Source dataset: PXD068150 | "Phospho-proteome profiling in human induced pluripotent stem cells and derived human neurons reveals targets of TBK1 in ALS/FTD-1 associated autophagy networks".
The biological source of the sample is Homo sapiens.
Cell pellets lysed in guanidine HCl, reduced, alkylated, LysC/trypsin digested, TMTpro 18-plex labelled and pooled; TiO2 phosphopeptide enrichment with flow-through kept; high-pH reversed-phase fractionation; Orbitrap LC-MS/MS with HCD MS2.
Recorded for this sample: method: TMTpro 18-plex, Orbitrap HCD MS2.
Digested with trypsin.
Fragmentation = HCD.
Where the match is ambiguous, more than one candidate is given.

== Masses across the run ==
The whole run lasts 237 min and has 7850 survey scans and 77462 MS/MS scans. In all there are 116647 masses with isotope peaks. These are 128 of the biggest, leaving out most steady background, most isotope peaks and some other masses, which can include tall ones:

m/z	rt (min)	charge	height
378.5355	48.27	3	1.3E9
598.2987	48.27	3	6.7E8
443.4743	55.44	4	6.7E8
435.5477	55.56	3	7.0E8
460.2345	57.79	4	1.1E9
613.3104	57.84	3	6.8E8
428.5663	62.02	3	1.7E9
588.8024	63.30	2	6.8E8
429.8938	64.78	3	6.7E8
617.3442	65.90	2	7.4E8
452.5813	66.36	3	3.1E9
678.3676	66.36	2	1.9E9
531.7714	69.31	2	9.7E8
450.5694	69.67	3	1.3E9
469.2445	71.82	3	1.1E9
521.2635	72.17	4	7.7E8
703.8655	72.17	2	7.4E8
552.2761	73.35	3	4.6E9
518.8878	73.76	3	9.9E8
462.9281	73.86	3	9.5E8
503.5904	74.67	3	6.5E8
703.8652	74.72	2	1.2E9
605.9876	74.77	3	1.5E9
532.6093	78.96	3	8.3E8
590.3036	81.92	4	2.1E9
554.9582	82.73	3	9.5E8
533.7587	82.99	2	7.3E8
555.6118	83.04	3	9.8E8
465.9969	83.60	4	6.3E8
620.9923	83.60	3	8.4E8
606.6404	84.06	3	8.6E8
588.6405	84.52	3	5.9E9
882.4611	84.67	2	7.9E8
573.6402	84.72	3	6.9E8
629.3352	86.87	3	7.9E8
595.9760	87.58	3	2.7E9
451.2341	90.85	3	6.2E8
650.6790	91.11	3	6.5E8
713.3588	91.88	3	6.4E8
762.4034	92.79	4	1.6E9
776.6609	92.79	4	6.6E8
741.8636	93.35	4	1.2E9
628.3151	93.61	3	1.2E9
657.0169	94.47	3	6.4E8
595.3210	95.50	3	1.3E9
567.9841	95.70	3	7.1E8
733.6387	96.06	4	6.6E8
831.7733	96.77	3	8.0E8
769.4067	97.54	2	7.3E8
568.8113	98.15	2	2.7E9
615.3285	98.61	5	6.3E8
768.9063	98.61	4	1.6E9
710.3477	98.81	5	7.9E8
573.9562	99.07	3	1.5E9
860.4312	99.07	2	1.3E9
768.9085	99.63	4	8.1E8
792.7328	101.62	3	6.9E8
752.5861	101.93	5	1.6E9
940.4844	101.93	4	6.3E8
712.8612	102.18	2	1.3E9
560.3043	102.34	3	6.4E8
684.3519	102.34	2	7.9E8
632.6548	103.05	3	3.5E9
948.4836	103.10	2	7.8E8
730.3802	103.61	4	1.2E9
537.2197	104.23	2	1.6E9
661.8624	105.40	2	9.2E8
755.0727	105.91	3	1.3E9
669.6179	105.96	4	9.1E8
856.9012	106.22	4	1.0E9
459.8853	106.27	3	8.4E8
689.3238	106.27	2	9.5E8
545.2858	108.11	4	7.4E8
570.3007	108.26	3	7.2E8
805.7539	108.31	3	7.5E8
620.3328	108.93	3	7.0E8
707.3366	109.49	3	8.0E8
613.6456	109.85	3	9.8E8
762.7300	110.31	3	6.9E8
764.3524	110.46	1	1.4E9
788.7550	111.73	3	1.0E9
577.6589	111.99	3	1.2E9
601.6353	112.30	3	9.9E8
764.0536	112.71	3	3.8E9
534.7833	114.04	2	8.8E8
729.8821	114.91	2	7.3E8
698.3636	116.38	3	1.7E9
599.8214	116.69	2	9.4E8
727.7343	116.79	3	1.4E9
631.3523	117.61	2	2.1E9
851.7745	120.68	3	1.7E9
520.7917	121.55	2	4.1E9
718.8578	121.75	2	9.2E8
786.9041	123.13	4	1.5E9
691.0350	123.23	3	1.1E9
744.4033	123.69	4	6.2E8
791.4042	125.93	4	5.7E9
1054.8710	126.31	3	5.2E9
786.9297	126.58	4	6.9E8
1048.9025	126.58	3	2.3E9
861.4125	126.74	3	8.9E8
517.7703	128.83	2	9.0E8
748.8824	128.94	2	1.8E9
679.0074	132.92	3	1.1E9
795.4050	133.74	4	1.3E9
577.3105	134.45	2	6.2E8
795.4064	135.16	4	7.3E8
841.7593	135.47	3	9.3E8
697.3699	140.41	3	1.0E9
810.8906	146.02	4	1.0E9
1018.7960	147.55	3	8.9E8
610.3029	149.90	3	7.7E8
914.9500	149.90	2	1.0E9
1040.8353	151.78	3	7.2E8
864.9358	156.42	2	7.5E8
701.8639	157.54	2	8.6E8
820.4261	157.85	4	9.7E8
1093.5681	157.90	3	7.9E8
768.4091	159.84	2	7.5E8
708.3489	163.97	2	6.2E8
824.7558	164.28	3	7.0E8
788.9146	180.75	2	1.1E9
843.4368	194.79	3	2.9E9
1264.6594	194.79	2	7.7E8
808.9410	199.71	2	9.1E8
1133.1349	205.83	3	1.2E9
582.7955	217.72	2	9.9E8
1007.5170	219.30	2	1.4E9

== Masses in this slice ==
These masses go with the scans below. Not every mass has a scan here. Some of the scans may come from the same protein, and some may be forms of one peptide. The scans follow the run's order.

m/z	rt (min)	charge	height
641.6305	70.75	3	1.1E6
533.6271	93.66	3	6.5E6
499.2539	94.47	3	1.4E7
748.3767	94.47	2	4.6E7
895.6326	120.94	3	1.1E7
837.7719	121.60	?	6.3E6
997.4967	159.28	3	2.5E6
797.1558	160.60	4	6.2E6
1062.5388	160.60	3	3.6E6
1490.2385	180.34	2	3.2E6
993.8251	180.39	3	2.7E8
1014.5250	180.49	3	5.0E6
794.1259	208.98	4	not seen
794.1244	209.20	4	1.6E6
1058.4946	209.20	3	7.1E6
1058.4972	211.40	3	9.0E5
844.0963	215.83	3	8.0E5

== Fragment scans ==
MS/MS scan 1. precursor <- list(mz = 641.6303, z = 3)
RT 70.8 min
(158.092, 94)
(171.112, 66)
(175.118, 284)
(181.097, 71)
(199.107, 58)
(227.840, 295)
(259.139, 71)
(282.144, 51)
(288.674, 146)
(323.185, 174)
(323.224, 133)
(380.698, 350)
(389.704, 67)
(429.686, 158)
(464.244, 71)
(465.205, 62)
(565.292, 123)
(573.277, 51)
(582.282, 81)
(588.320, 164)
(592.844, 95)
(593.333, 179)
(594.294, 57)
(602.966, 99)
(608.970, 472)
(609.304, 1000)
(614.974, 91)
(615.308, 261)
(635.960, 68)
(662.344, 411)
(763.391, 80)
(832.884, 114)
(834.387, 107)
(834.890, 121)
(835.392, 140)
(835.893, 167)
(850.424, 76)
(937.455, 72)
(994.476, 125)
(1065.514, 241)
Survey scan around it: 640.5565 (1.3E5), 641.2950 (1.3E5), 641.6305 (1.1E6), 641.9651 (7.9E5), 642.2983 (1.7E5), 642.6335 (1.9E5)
Proposed peptides:
  [TMTpro]-RDS[Phospho]DAGSSTPTTSTR (confident)
Interpreted peaks: 175.12 y1 | 464.24 y4 | 565.29 y5 | 662.34 y6 | 763.39 y7 | 850.42 y8 | 937.46 y9 | 994.48 y10 | 1065.51 y11 | 288.67 b2 2+ | 429.69 b4 2+ | 465.21 b5 2+ | 158.09 y1-NH3 | 259.14 y2-NH3 | 323.19 b3-H3PO4 2+ | 380.70 b4-H3PO4 2+ | 582.28 b9-H3PO4 2+ | 608.97 precursor-H3PO4 3+ | 171.11 internal TP-CO | 181.10 internal TP-H2O | 199.11 internal TP | 609.30 precursor-H3PO4 3+ isotope

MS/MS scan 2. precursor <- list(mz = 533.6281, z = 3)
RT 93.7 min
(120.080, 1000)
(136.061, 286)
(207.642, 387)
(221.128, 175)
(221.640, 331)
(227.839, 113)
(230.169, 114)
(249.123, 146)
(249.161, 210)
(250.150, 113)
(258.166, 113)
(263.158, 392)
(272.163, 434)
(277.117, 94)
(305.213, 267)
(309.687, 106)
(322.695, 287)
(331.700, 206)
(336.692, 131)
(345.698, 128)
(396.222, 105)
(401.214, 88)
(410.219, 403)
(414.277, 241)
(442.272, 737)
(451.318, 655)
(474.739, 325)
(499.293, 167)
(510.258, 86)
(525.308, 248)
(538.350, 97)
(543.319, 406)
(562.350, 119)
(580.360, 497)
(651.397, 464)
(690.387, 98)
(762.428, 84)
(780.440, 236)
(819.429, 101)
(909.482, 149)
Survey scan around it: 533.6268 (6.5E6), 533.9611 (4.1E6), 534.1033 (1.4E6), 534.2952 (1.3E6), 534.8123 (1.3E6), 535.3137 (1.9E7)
Proposed peptides:
  [TMTpro]-HTFEEAEK[TMTpro] (confident)
Interpreted peaks: 451.32 y1 | 580.36 y2 | 651.40 y3 | 780.44 y4 | 909.48 y5 | 442.27 b1 | 221.64 b1 2+ | 543.32 b2 | 272.16 b2 2+ | 690.39 b3 | 345.70 b3 2+ | 819.43 b4 | 410.22 b4 2+ | 474.74 b5 2+ | 510.26 b6 2+ | 562.35 y2-H2O | 762.43 y4-H2O | 525.31 b2-H2O | 263.16 b2-H2O 2+ | 336.69 b3-H2O 2+ | 401.21 b4-H2O 2+ | 414.28 a1 | 221.13 internal TF-CO | 249.12 internal TF | 277.12 internal FE | 120.08 immonium F | 305.21 intact tag

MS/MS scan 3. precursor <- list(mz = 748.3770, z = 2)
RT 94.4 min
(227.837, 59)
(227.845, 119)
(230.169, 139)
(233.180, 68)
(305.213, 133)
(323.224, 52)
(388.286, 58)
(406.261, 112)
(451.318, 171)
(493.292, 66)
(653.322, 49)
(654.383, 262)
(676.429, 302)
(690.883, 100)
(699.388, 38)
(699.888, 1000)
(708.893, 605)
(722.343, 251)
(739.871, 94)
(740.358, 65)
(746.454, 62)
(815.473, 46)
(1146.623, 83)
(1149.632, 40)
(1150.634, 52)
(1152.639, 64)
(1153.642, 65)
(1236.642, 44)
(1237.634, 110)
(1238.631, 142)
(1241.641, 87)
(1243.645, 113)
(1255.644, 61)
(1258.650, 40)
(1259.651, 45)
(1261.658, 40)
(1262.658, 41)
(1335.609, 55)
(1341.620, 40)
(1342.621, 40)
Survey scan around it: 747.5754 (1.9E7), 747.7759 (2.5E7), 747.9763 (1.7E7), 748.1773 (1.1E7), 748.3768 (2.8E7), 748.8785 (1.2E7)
Proposed peptides:
  [TMTpro]-TSC[Carbamidomethyl]S[Phospho]PQK[TMTpro] (confident)
Interpreted peaks: 451.32 y1 | 676.43 y3 | 406.26 b1 | 493.29 b2 | 653.32 b3 | 722.34 b4-H3PO4 | 699.39 precursor-H3PO4 2+ | 305.21 intact tag

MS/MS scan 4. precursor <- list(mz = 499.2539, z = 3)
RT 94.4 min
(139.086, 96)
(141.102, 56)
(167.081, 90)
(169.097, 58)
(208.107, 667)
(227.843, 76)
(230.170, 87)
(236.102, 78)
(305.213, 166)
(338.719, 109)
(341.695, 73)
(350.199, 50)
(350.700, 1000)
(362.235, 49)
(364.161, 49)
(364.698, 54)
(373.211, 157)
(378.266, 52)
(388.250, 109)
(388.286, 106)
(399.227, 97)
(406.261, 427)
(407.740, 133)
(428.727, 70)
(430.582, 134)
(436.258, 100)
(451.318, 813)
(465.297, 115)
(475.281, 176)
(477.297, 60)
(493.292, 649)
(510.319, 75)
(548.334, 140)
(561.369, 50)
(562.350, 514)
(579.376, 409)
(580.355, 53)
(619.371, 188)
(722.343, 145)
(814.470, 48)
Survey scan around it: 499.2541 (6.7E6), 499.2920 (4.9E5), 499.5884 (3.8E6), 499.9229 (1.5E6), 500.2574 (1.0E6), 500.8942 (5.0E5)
Same neutral mass as scan 3, at another charge and at about the same time. Recurring here: scan 3's b1, b2 and y1.
Proposed peptides:
  [TMTpro]-TSC[Carbamidomethyl]S[Phospho]PQK[TMTpro] (confident)
Interpreted peaks: 451.32 y1 | 579.38 y2 | 338.72 y3 2+ | 406.26 b1 | 493.29 b2 | 561.37 y2-H2O | 562.35 y2-NH3 | 475.28 b2-H2O | 722.34 b4-H3PO4 | 378.27 a1 | 465.30 a2 | 305.21 intact tag

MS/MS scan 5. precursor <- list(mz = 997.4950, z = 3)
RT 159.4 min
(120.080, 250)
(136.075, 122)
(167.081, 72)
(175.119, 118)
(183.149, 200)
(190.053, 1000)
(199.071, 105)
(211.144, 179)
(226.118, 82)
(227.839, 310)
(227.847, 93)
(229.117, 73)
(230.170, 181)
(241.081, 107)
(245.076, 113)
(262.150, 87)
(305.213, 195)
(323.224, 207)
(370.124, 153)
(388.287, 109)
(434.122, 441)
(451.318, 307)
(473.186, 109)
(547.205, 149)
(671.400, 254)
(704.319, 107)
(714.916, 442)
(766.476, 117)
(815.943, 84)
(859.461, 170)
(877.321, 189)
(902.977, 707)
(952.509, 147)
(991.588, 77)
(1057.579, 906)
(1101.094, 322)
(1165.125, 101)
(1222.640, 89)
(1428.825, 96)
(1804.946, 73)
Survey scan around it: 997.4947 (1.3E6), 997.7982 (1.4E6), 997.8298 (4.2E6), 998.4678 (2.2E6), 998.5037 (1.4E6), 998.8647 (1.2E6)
Proposed peptides:
  [Acetyl]-M[Oxidation]EDLDQSPLVSSSDSPPRPQPAFK[TMTpro] (confident)
Interpreted peaks: 451.32 y1 | 766.48 y4 | 991.59 y6 | 671.40 y9 2+ | 1428.83 y10 | 714.92 y10 2+ | 815.94 y12 2+ | 859.46 y13 2+ | 1804.95 y14 | 902.98 y14 2+ | 952.51 y15 2+ | 1057.58 y17 2+ | 1101.09 y18 2+ | 1165.13 y19 2+ | 1222.64 y20 2+ | 190.05 b1 | 434.12 b3 | 547.21 b4 | 877.32 b7 | 370.12 b3-CH4SO | 183.15 internal PL-CO | 211.14 internal PL | 226.12 internal PQ | 229.12 internal DL | 245.08 internal ED | 473.19 internal EDLD | 120.08 immonium F | 305.21 intact tag

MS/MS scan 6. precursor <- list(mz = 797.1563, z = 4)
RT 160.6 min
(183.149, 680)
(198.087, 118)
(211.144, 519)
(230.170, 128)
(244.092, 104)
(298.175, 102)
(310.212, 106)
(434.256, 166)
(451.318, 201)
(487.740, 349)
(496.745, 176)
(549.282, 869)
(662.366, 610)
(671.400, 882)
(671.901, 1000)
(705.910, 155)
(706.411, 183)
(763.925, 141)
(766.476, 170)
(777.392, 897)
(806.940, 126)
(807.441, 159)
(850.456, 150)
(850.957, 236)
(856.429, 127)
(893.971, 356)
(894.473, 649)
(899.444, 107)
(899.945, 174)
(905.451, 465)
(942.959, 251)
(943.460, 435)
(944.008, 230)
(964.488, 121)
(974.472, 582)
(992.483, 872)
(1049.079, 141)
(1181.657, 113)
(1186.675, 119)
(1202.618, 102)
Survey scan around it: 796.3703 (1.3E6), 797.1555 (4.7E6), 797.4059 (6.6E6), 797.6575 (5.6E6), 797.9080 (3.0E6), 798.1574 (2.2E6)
Against scan 5, the neutral mass is about 195.13 Da heavier. The peaks in common include that scan's y1, y4 and y9 2+.
Proposed peptides:
  [TMTpro]-EDLDQSPLVSSSDS[Phospho]PPRPQPAFK[TMTpro] (confident)
Interpreted peaks: 451.32 y1 | 766.48 y4 | 671.40 y9 2+ | 899.44 y13 2+ | 942.96 y14 2+ | 434.26 b1 | 549.28 b2 | 662.37 b3 | 777.39 b4 | 905.45 b5 | 992.48 b6 | 1202.62 b8 | 705.91 y10-H3PO4 2+ | 806.94 y12-H3PO4 2+ | 850.46 y13-H3PO4 2+ | 893.97 y14-H3PO4 2+ | 974.47 b6-H2O | 964.49 a6 | 183.15 internal PL-CO | 211.14 internal PL | 244.09 internal DQ | 298.18 internal SPL | 310.21 internal PLV | 671.90 y9 2+ isotope | 706.41 y10-H3PO4 2+ isotope | 807.44 y12-H3PO4 2+ isotope | 850.96 y13-H3PO4 2+ isotope | 894.47 y14-H3PO4 2+ isotope | 899.95 y13 2+ isotope | 943.46 y14 2+ isotope

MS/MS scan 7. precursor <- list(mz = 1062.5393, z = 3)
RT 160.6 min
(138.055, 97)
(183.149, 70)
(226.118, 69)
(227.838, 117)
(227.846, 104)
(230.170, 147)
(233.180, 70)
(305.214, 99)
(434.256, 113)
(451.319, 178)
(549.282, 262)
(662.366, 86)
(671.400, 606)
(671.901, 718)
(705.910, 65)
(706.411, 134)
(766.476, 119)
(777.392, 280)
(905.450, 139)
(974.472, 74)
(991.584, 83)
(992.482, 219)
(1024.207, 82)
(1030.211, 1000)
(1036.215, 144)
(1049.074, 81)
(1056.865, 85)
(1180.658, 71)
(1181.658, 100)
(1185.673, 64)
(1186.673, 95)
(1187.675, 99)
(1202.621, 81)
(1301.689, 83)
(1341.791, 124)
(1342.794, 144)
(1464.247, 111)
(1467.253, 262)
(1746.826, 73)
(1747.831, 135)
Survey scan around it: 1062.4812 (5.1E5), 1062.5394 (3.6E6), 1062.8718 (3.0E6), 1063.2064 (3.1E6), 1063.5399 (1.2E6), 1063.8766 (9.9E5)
The same neutral mass as scan 6, in a different charge state and at about the same time. Recurring here: scan 6's b3, b4, b5, b6, b8, y1, y4 and y9 2+.
Proposed peptides:
  [TMTpro]-EDLDQSPLVSSSDS[Phospho]PPRPQPAFK[TMTpro] (confident)
Interpreted peaks: 451.32 y1 | 766.48 y4 | 991.58 y6 | 1341.79 y9 | 671.40 y9 2+ | 434.26 b1 | 549.28 b2 | 662.37 b3 | 777.39 b4 | 905.45 b5 | 992.48 b6 | 1202.62 b8 | 1301.69 b9 | 705.91 y10-H3PO4 2+ | 974.47 b6-H2O | 1746.83 b14-H3PO4 | 1056.87 precursor-NH3 3+ | 305.21 intact tag | 671.90 y9 2+ isotope | 1342.79 y9 isotope | 1747.83 b14-H3PO4 isotope

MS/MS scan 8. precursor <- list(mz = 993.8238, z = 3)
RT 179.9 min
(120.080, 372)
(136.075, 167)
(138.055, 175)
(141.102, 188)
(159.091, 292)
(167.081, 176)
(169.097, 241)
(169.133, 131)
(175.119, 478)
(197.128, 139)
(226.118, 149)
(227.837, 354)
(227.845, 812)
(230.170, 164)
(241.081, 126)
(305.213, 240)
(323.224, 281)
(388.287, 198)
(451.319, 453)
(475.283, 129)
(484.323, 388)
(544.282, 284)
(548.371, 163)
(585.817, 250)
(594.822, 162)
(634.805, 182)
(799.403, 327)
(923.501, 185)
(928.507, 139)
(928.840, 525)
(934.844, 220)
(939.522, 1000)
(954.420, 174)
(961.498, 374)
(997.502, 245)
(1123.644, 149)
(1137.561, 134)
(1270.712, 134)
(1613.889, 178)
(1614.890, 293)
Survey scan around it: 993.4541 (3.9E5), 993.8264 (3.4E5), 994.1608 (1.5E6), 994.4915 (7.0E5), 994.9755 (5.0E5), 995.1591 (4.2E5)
Proposed peptides:
  [TMTpro]-RRGSS[Phospho]GS[Phospho]VDETLFALPAASEPVIR (unlikely)
  [TMTpro]-RRGS[Phospho]SGS[Phospho]VDETLFALPAASEPVIR (unlikely)
  [TMTpro]-RRGS[Phospho]S[Phospho]GSVDETLFALPAASEPVIR (unlikely)
Positional isomers that this scan does not fully resolve.
Interpreted peaks for the first candidate: 175.12 y1 | 484.32 y4 | 939.52 y9 | 1123.64 y11 | 1270.71 y12 | 1613.89 y15 | 634.81 b9-H3PO4 2+ | 120.08 immonium F | 305.21 intact tag | 1614.89 y15 isotope

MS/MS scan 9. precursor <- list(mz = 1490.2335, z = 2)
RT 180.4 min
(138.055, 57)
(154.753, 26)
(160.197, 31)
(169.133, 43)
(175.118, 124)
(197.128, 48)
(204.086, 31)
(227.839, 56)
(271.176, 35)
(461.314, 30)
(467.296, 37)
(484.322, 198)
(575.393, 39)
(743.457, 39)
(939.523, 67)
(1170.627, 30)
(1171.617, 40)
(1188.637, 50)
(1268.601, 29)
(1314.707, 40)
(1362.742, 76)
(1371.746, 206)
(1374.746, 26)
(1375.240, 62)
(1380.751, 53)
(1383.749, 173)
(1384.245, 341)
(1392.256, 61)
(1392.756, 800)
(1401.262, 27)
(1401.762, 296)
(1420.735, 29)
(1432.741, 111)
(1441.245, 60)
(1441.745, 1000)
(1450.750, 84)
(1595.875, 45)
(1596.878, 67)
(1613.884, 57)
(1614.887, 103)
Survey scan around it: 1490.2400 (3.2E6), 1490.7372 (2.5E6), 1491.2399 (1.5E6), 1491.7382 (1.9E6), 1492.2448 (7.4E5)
Proposed peptides:
  [TMTpro]-RRGS[Phospho]S[Phospho]GSVDETLFALPAASEPVIR (unlikely)
  [TMTpro]-RRGS[Phospho]SGS[Phospho]VDETLFALPAASEPVIR (unlikely)
  [TMTpro]-RRGSS[Phospho]GS[Phospho]VDETLFALPAASEPVIR (unlikely)
  [TMTpro]-RRGS[Phospho]SGSVDET[Phospho]LFALPAASEPVIR (unlikely)
Positional isomers that this scan does not fully resolve.
Interpreted peaks for the first candidate: 175.12 y1 | 484.32 y4 | 939.52 y9 | 1613.88 y15 | 461.31 b1 | 271.18 y2-NH3 | 467.30 y4-NH3 | 1595.88 y15-H2O | 743.46 b4-H3PO4 | 1268.60 b9-H3PO4 | 1441.25 precursor-H3PO4 2+ | 1596.88 y15-H2O isotope | 1614.89 y15 isotope

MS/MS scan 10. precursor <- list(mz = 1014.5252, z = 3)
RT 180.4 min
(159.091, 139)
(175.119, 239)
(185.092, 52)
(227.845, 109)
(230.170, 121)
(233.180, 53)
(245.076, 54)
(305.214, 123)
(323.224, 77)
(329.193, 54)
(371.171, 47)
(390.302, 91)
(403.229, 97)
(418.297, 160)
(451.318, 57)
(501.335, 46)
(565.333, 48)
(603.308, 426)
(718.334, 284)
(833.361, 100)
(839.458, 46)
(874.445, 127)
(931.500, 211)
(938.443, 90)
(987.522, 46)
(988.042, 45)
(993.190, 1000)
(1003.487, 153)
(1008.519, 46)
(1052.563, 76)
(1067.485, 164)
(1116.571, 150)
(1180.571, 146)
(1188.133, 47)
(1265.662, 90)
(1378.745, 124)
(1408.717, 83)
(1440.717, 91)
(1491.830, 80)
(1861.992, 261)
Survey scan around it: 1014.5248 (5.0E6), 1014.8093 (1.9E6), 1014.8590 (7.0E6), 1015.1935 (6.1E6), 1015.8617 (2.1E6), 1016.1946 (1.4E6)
Proposed peptides:
  [TMTpro]-LM[Oxidation]EEDELPSWIIK[TMTpro]DDAEVER (confident)
Interpreted peaks: 175.12 y1 | 403.23 y3 | 603.31 y5 | 718.33 y6 | 833.36 y7 | 1265.66 y8 | 1378.75 y9 | 1491.83 y10 | 839.46 y11 2+ | 1861.99 y13 | 931.50 y13 2+ | 988.04 y14 2+ | 1052.56 y15 2+ | 418.30 b1 | 565.33 b2 | 938.44 b5 | 1067.49 b6 | 1180.57 b7 | 501.34 b2-CH4SO | 874.45 b5-CH4SO | 1003.49 b6-CH4SO | 1116.57 b7-CH4SO | 390.30 a1 | 993.19 precursor-CH4SO 3+ | 1008.52 precursor-H2O 3+ | 185.09 internal PS | 245.08 internal ED | 371.17 internal PSW | 159.09 immonium W | 305.21 intact tag

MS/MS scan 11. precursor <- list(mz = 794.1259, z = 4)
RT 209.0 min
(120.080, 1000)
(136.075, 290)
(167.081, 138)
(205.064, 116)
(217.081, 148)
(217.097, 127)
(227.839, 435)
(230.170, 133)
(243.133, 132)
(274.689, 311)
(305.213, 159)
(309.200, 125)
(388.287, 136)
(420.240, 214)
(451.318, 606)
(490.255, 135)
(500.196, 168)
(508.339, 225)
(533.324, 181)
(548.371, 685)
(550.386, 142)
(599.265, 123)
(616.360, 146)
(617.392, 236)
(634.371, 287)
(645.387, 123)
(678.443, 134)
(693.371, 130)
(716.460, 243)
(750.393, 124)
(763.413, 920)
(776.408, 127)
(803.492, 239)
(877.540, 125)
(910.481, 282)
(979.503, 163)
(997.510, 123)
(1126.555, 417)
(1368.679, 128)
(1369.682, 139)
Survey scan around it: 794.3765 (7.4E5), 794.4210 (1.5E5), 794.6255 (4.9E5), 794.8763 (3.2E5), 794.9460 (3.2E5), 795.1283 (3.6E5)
Proposed peptides:
  [TMTpro]-DLTEFSELEYSEM[Oxidation]GSSFSVS[Phospho]PK[TMTpro] (confident)
Interpreted peaks: 451.32 y1 | 548.37 y2 | 274.69 y2 2+ | 420.24 b1 | 533.32 b2 | 634.37 b3 | 763.41 b4 | 910.48 b5 | 997.51 b6 | 1126.56 b7 | 1368.68 b9 | 617.39 y3-H3PO4 | 309.20 y3-H3PO4 2+ | 716.46 y4-H3PO4 | 803.49 y5-H3PO4 | 616.36 b3-H2O | 979.50 b6-H2O | 205.06 internal M[Oxidation]G | 217.08 internal SE | 243.13 internal EL | 120.08 immonium F | 136.08 immonium Y | 305.21 intact tag | 1369.68 b9 isotope

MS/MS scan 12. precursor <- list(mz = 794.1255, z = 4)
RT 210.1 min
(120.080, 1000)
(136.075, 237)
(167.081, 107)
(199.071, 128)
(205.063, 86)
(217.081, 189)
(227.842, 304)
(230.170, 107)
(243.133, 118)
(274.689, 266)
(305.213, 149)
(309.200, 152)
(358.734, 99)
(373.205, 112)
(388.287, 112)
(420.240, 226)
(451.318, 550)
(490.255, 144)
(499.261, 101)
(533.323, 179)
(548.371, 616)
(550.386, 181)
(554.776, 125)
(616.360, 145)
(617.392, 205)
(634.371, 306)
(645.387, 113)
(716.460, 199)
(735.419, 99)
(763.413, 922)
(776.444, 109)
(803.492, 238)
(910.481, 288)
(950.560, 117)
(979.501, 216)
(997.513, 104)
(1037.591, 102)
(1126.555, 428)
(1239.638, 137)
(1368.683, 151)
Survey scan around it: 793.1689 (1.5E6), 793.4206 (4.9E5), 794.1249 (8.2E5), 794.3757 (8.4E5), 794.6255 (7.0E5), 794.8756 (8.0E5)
Same precursor as scan 11. The peaks in common include that scan's b4, b5, b6, b7, b9, y1, y2 and y2 2+.
Proposed peptides:
  [TMTpro]-DLTEFSELEYSEM[Oxidation]GSSFSVS[Phospho]PK[TMTpro] (confident)
Interpreted peaks: 451.32 y1 | 548.37 y2 | 274.69 y2 2+ | 420.24 b1 | 533.32 b2 | 634.37 b3 | 763.41 b4 | 910.48 b5 | 997.51 b6 | 1126.56 b7 | 1239.64 b8 | 1368.68 b9 | 617.39 y3-H3PO4 | 309.20 y3-H3PO4 2+ | 716.46 y4-H3PO4 | 358.73 y4-H3PO4 2+ | 803.49 y5-H3PO4 | 950.56 y6-H3PO4 | 1037.59 y7-H3PO4 | 616.36 b3-H2O | 979.50 b6-H2O | 735.42 a4 | 199.07 internal SE-H2O | 205.06 internal M[Oxidation]G | 217.08 internal SE | 243.13 internal EL | 120.08 immonium F | 136.08 immonium Y | 305.21 intact tag

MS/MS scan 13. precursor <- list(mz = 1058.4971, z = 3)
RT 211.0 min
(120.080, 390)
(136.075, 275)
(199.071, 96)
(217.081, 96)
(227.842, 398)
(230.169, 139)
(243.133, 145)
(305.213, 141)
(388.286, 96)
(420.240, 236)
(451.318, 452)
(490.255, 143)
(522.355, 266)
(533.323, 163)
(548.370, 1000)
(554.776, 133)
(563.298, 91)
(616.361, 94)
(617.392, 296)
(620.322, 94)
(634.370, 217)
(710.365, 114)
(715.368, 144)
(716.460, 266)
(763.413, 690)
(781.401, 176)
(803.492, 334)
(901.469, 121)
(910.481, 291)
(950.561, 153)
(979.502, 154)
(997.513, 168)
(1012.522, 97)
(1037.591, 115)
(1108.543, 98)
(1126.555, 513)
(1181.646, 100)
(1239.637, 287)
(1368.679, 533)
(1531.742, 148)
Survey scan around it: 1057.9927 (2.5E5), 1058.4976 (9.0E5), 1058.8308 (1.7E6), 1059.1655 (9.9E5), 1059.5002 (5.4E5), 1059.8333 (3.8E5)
Same neutral mass as scan 12, in a different charge state. The peaks in common include that scan's b4, b5, b6, b7, b8, b9, y1 and y2.
Proposed peptides:
  [TMTpro]-DLTEFSELEYSEM[Oxidation]GSSFSVS[Phospho]PK[TMTpro] (confident)
Interpreted peaks: 451.32 y1 | 548.37 y2 | 715.37 y3 | 901.47 y5 | 420.24 b1 | 533.32 b2 | 634.37 b3 | 763.41 b4 | 910.48 b5 | 997.51 b6 | 1126.56 b7 | 1239.64 b8 | 1368.68 b9 | 1531.74 b10 | 617.39 y3-H3PO4 | 716.46 y4-H3PO4 | 803.49 y5-H3PO4 | 950.56 y6-H3PO4 | 1037.59 y7-H3PO4 | 1181.65 y9-H3PO4 | 616.36 b3-H2O | 979.50 b6-H2O | 1108.54 b7-H2O | 199.07 internal SE-H2O | 217.08 internal SE | 243.13 internal EL | 120.08 immonium F | 136.08 immonium Y | 305.21 intact tag

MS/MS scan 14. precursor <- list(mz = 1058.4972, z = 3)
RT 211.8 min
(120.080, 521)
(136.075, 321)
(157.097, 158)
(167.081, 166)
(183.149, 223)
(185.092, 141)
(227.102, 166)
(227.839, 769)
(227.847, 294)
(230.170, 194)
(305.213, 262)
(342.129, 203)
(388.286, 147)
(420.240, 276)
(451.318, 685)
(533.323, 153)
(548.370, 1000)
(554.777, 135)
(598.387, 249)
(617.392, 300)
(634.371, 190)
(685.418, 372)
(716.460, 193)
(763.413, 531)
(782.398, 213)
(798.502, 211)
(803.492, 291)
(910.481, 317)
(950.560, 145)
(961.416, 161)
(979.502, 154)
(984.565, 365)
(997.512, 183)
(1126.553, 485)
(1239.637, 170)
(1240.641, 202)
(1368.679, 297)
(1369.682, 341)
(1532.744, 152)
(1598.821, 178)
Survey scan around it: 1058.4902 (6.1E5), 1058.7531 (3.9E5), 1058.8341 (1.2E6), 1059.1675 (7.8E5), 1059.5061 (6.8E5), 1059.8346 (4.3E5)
Same precursor as scan 13. Recurring here: scan 13's b4, b5, b6, b7, b8, b9, y1 and y2.
Proposed peptides:
  [TMTpro]-DLTEFSELEYSEM[Oxidation]GSSFSVS[Phospho]PK[TMTpro] (confident)
Interpreted peaks: 451.32 y1 | 548.37 y2 | 420.24 b1 | 533.32 b2 | 634.37 b3 | 763.41 b4 | 910.48 b5 | 997.51 b6 | 1126.55 b7 | 1239.64 b8 | 1368.68 b9 | 617.39 y3-H3PO4 | 716.46 y4-H3PO4 | 803.49 y5-H3PO4 | 950.56 y6-H3PO4 | 979.50 b6-H2O | 120.08 immonium F | 136.08 immonium Y | 305.21 intact tag | 1240.64 b8 isotope | 1369.68 b9 isotope

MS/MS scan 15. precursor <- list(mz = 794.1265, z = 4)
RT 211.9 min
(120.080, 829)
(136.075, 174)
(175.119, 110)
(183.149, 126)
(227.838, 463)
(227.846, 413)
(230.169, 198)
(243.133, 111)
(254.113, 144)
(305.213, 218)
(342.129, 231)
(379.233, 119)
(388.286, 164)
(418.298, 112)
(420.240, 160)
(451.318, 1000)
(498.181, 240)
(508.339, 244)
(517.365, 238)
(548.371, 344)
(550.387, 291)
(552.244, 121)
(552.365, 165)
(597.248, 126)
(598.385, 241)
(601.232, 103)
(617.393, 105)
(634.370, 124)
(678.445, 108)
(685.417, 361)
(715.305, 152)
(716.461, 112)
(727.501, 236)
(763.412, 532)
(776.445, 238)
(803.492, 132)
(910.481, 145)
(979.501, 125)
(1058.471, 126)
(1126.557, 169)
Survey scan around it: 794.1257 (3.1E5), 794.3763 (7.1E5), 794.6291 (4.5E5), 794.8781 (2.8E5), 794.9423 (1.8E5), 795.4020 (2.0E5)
The same precursor as scan 11, but 3 min later. The peaks in common include that scan's b1, b3, b4, b5, b7, y1 and y2.
Proposed peptides:
  [TMTpro]-DLTEFSELEYSEM[Oxidation]GSSFSVS[Phospho]PK[TMTpro] (probable)
Interpreted peaks: 451.32 y1 | 548.37 y2 | 420.24 b1 | 634.37 b3 | 763.41 b4 | 910.48 b5 | 1126.56 b7 | 617.39 y3-H3PO4 | 716.46 y4-H3PO4 | 803.49 y5-H3PO4 | 979.50 b6-H2O | 243.13 internal EL | 120.08 immonium F | 136.08 immonium Y | 305.21 intact tag

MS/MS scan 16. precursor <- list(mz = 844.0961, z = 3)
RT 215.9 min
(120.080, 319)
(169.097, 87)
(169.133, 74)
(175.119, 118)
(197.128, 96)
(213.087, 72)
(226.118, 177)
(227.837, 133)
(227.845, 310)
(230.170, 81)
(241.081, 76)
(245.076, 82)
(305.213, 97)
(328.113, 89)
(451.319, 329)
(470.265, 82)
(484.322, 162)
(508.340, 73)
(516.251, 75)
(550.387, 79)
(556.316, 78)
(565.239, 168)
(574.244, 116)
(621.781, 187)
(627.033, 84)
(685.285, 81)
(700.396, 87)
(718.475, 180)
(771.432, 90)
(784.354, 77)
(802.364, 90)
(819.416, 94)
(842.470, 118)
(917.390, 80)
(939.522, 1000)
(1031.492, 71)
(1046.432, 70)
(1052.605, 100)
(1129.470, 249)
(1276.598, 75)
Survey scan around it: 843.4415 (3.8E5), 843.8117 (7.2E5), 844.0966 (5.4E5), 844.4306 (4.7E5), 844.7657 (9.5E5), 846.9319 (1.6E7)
Proposed peptides:
  [TMTpro]-SS[Phospho]GSVDETLFALPAASEPVIR (likely)
  [TMTpro]-S[Phospho]SGSVDETLFALPAASEPVIR (unlikely)
Positional isomers that this scan does not fully resolve.
Interpreted peaks for the first candidate: 175.12 y1 | 484.32 y4 | 700.40 y6 | 771.43 y7 | 842.47 y8 | 939.52 y9 | 470.27 y9 2+ | 1052.61 y10 | 802.36 b5 | 917.39 b6 | 1046.43 b7 | 685.29 b4-H2O | 784.35 b5-H2O | 819.42 b6-H3PO4 | 1129.47 b8-H2O | 169.10 internal PA | 169.13 internal PV-CO | 197.13 internal PV | 245.08 internal DE | 120.08 immonium F | 305.21 intact tag

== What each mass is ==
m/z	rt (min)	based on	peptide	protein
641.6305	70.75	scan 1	[TMTpro]-RDS[Phospho]DAGSSTPTTSTR	SMARCA4
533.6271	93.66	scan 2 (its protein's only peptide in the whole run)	[TMTpro]-HTFEEAEK[TMTpro]	MTOR (rests on one peptide)
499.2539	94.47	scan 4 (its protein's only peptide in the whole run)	[TMTpro]-TSC[Carbamidomethyl]S[Phospho]PQK[TMTpro]	MICALL2 (or a close relative) (rests on one peptide)
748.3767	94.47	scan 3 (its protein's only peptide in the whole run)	[TMTpro]-TSC[Carbamidomethyl]S[Phospho]PQK[TMTpro]	MICALL2 (or a close relative) (rests on one peptide)
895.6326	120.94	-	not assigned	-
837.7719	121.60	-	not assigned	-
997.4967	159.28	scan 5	[Acetyl]-M[Oxidation]EDLDQSPLVSSSDSPPRPQPAFK[TMTpro]	RTN4
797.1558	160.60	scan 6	[TMTpro]-EDLDQSPLVSSSDS[Phospho]PPRPQPAFK[TMTpro]	RTN4
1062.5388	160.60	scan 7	[TMTpro]-EDLDQSPLVSSSDS[Phospho]PPRPQPAFK[TMTpro]	RTN4
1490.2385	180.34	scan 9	[TMTpro]-RRGS[Phospho]S[Phospho]GSVDETLFALPAASEPVIR (site uncertain)	RTN4
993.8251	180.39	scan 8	[TMTpro]-RRGSS[Phospho]GS[Phospho]VDETLFALPAASEPVIR (site uncertain)	RTN4
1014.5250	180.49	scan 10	[TMTpro]-LM[Oxidation]EEDELPSWIIK[TMTpro]DDAEVER	SMARCA4 (or a close relative)
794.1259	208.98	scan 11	[TMTpro]-DLTEFSELEYSEM[Oxidation]GSSFSVS[Phospho]PK[TMTpro]	RTN4
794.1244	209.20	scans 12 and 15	[TMTpro]-DLTEFSELEYSEM[Oxidation]GSSFSVS[Phospho]PK[TMTpro]	RTN4
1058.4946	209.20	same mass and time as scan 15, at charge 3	[TMTpro]-DLTEFSELEYSEM[Oxidation]GSSFSVS[Phospho]PK[TMTpro]	RTN4
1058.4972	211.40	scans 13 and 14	[TMTpro]-DLTEFSELEYSEM[Oxidation]GSSFSVS[Phospho]PK[TMTpro]	RTN4
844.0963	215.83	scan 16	[TMTpro]-SS[Phospho]GSVDETLFALPAASEPVIR (site uncertain)	RTN4

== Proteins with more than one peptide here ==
- Scans 1 and 10: 2 peptides of SWI/SNF-related matrix-associated actin-dependent regulator of chromatin subfamily A member 4 (SMARCA4, P51532). These scans cover residues 1337-1356 and 1415-1429 of its 1647 residues. 1 of the peptides could also come from a close relative.
- Scans 5, 6, 7, 8, 9, 11, 12, 13, 14, 15 and 16: 5 peptides of Reticulon-4 (RTN4, Q9NQC3). These scans cover residues 1-24, 178-201 and 288-309 of its 1192 residues.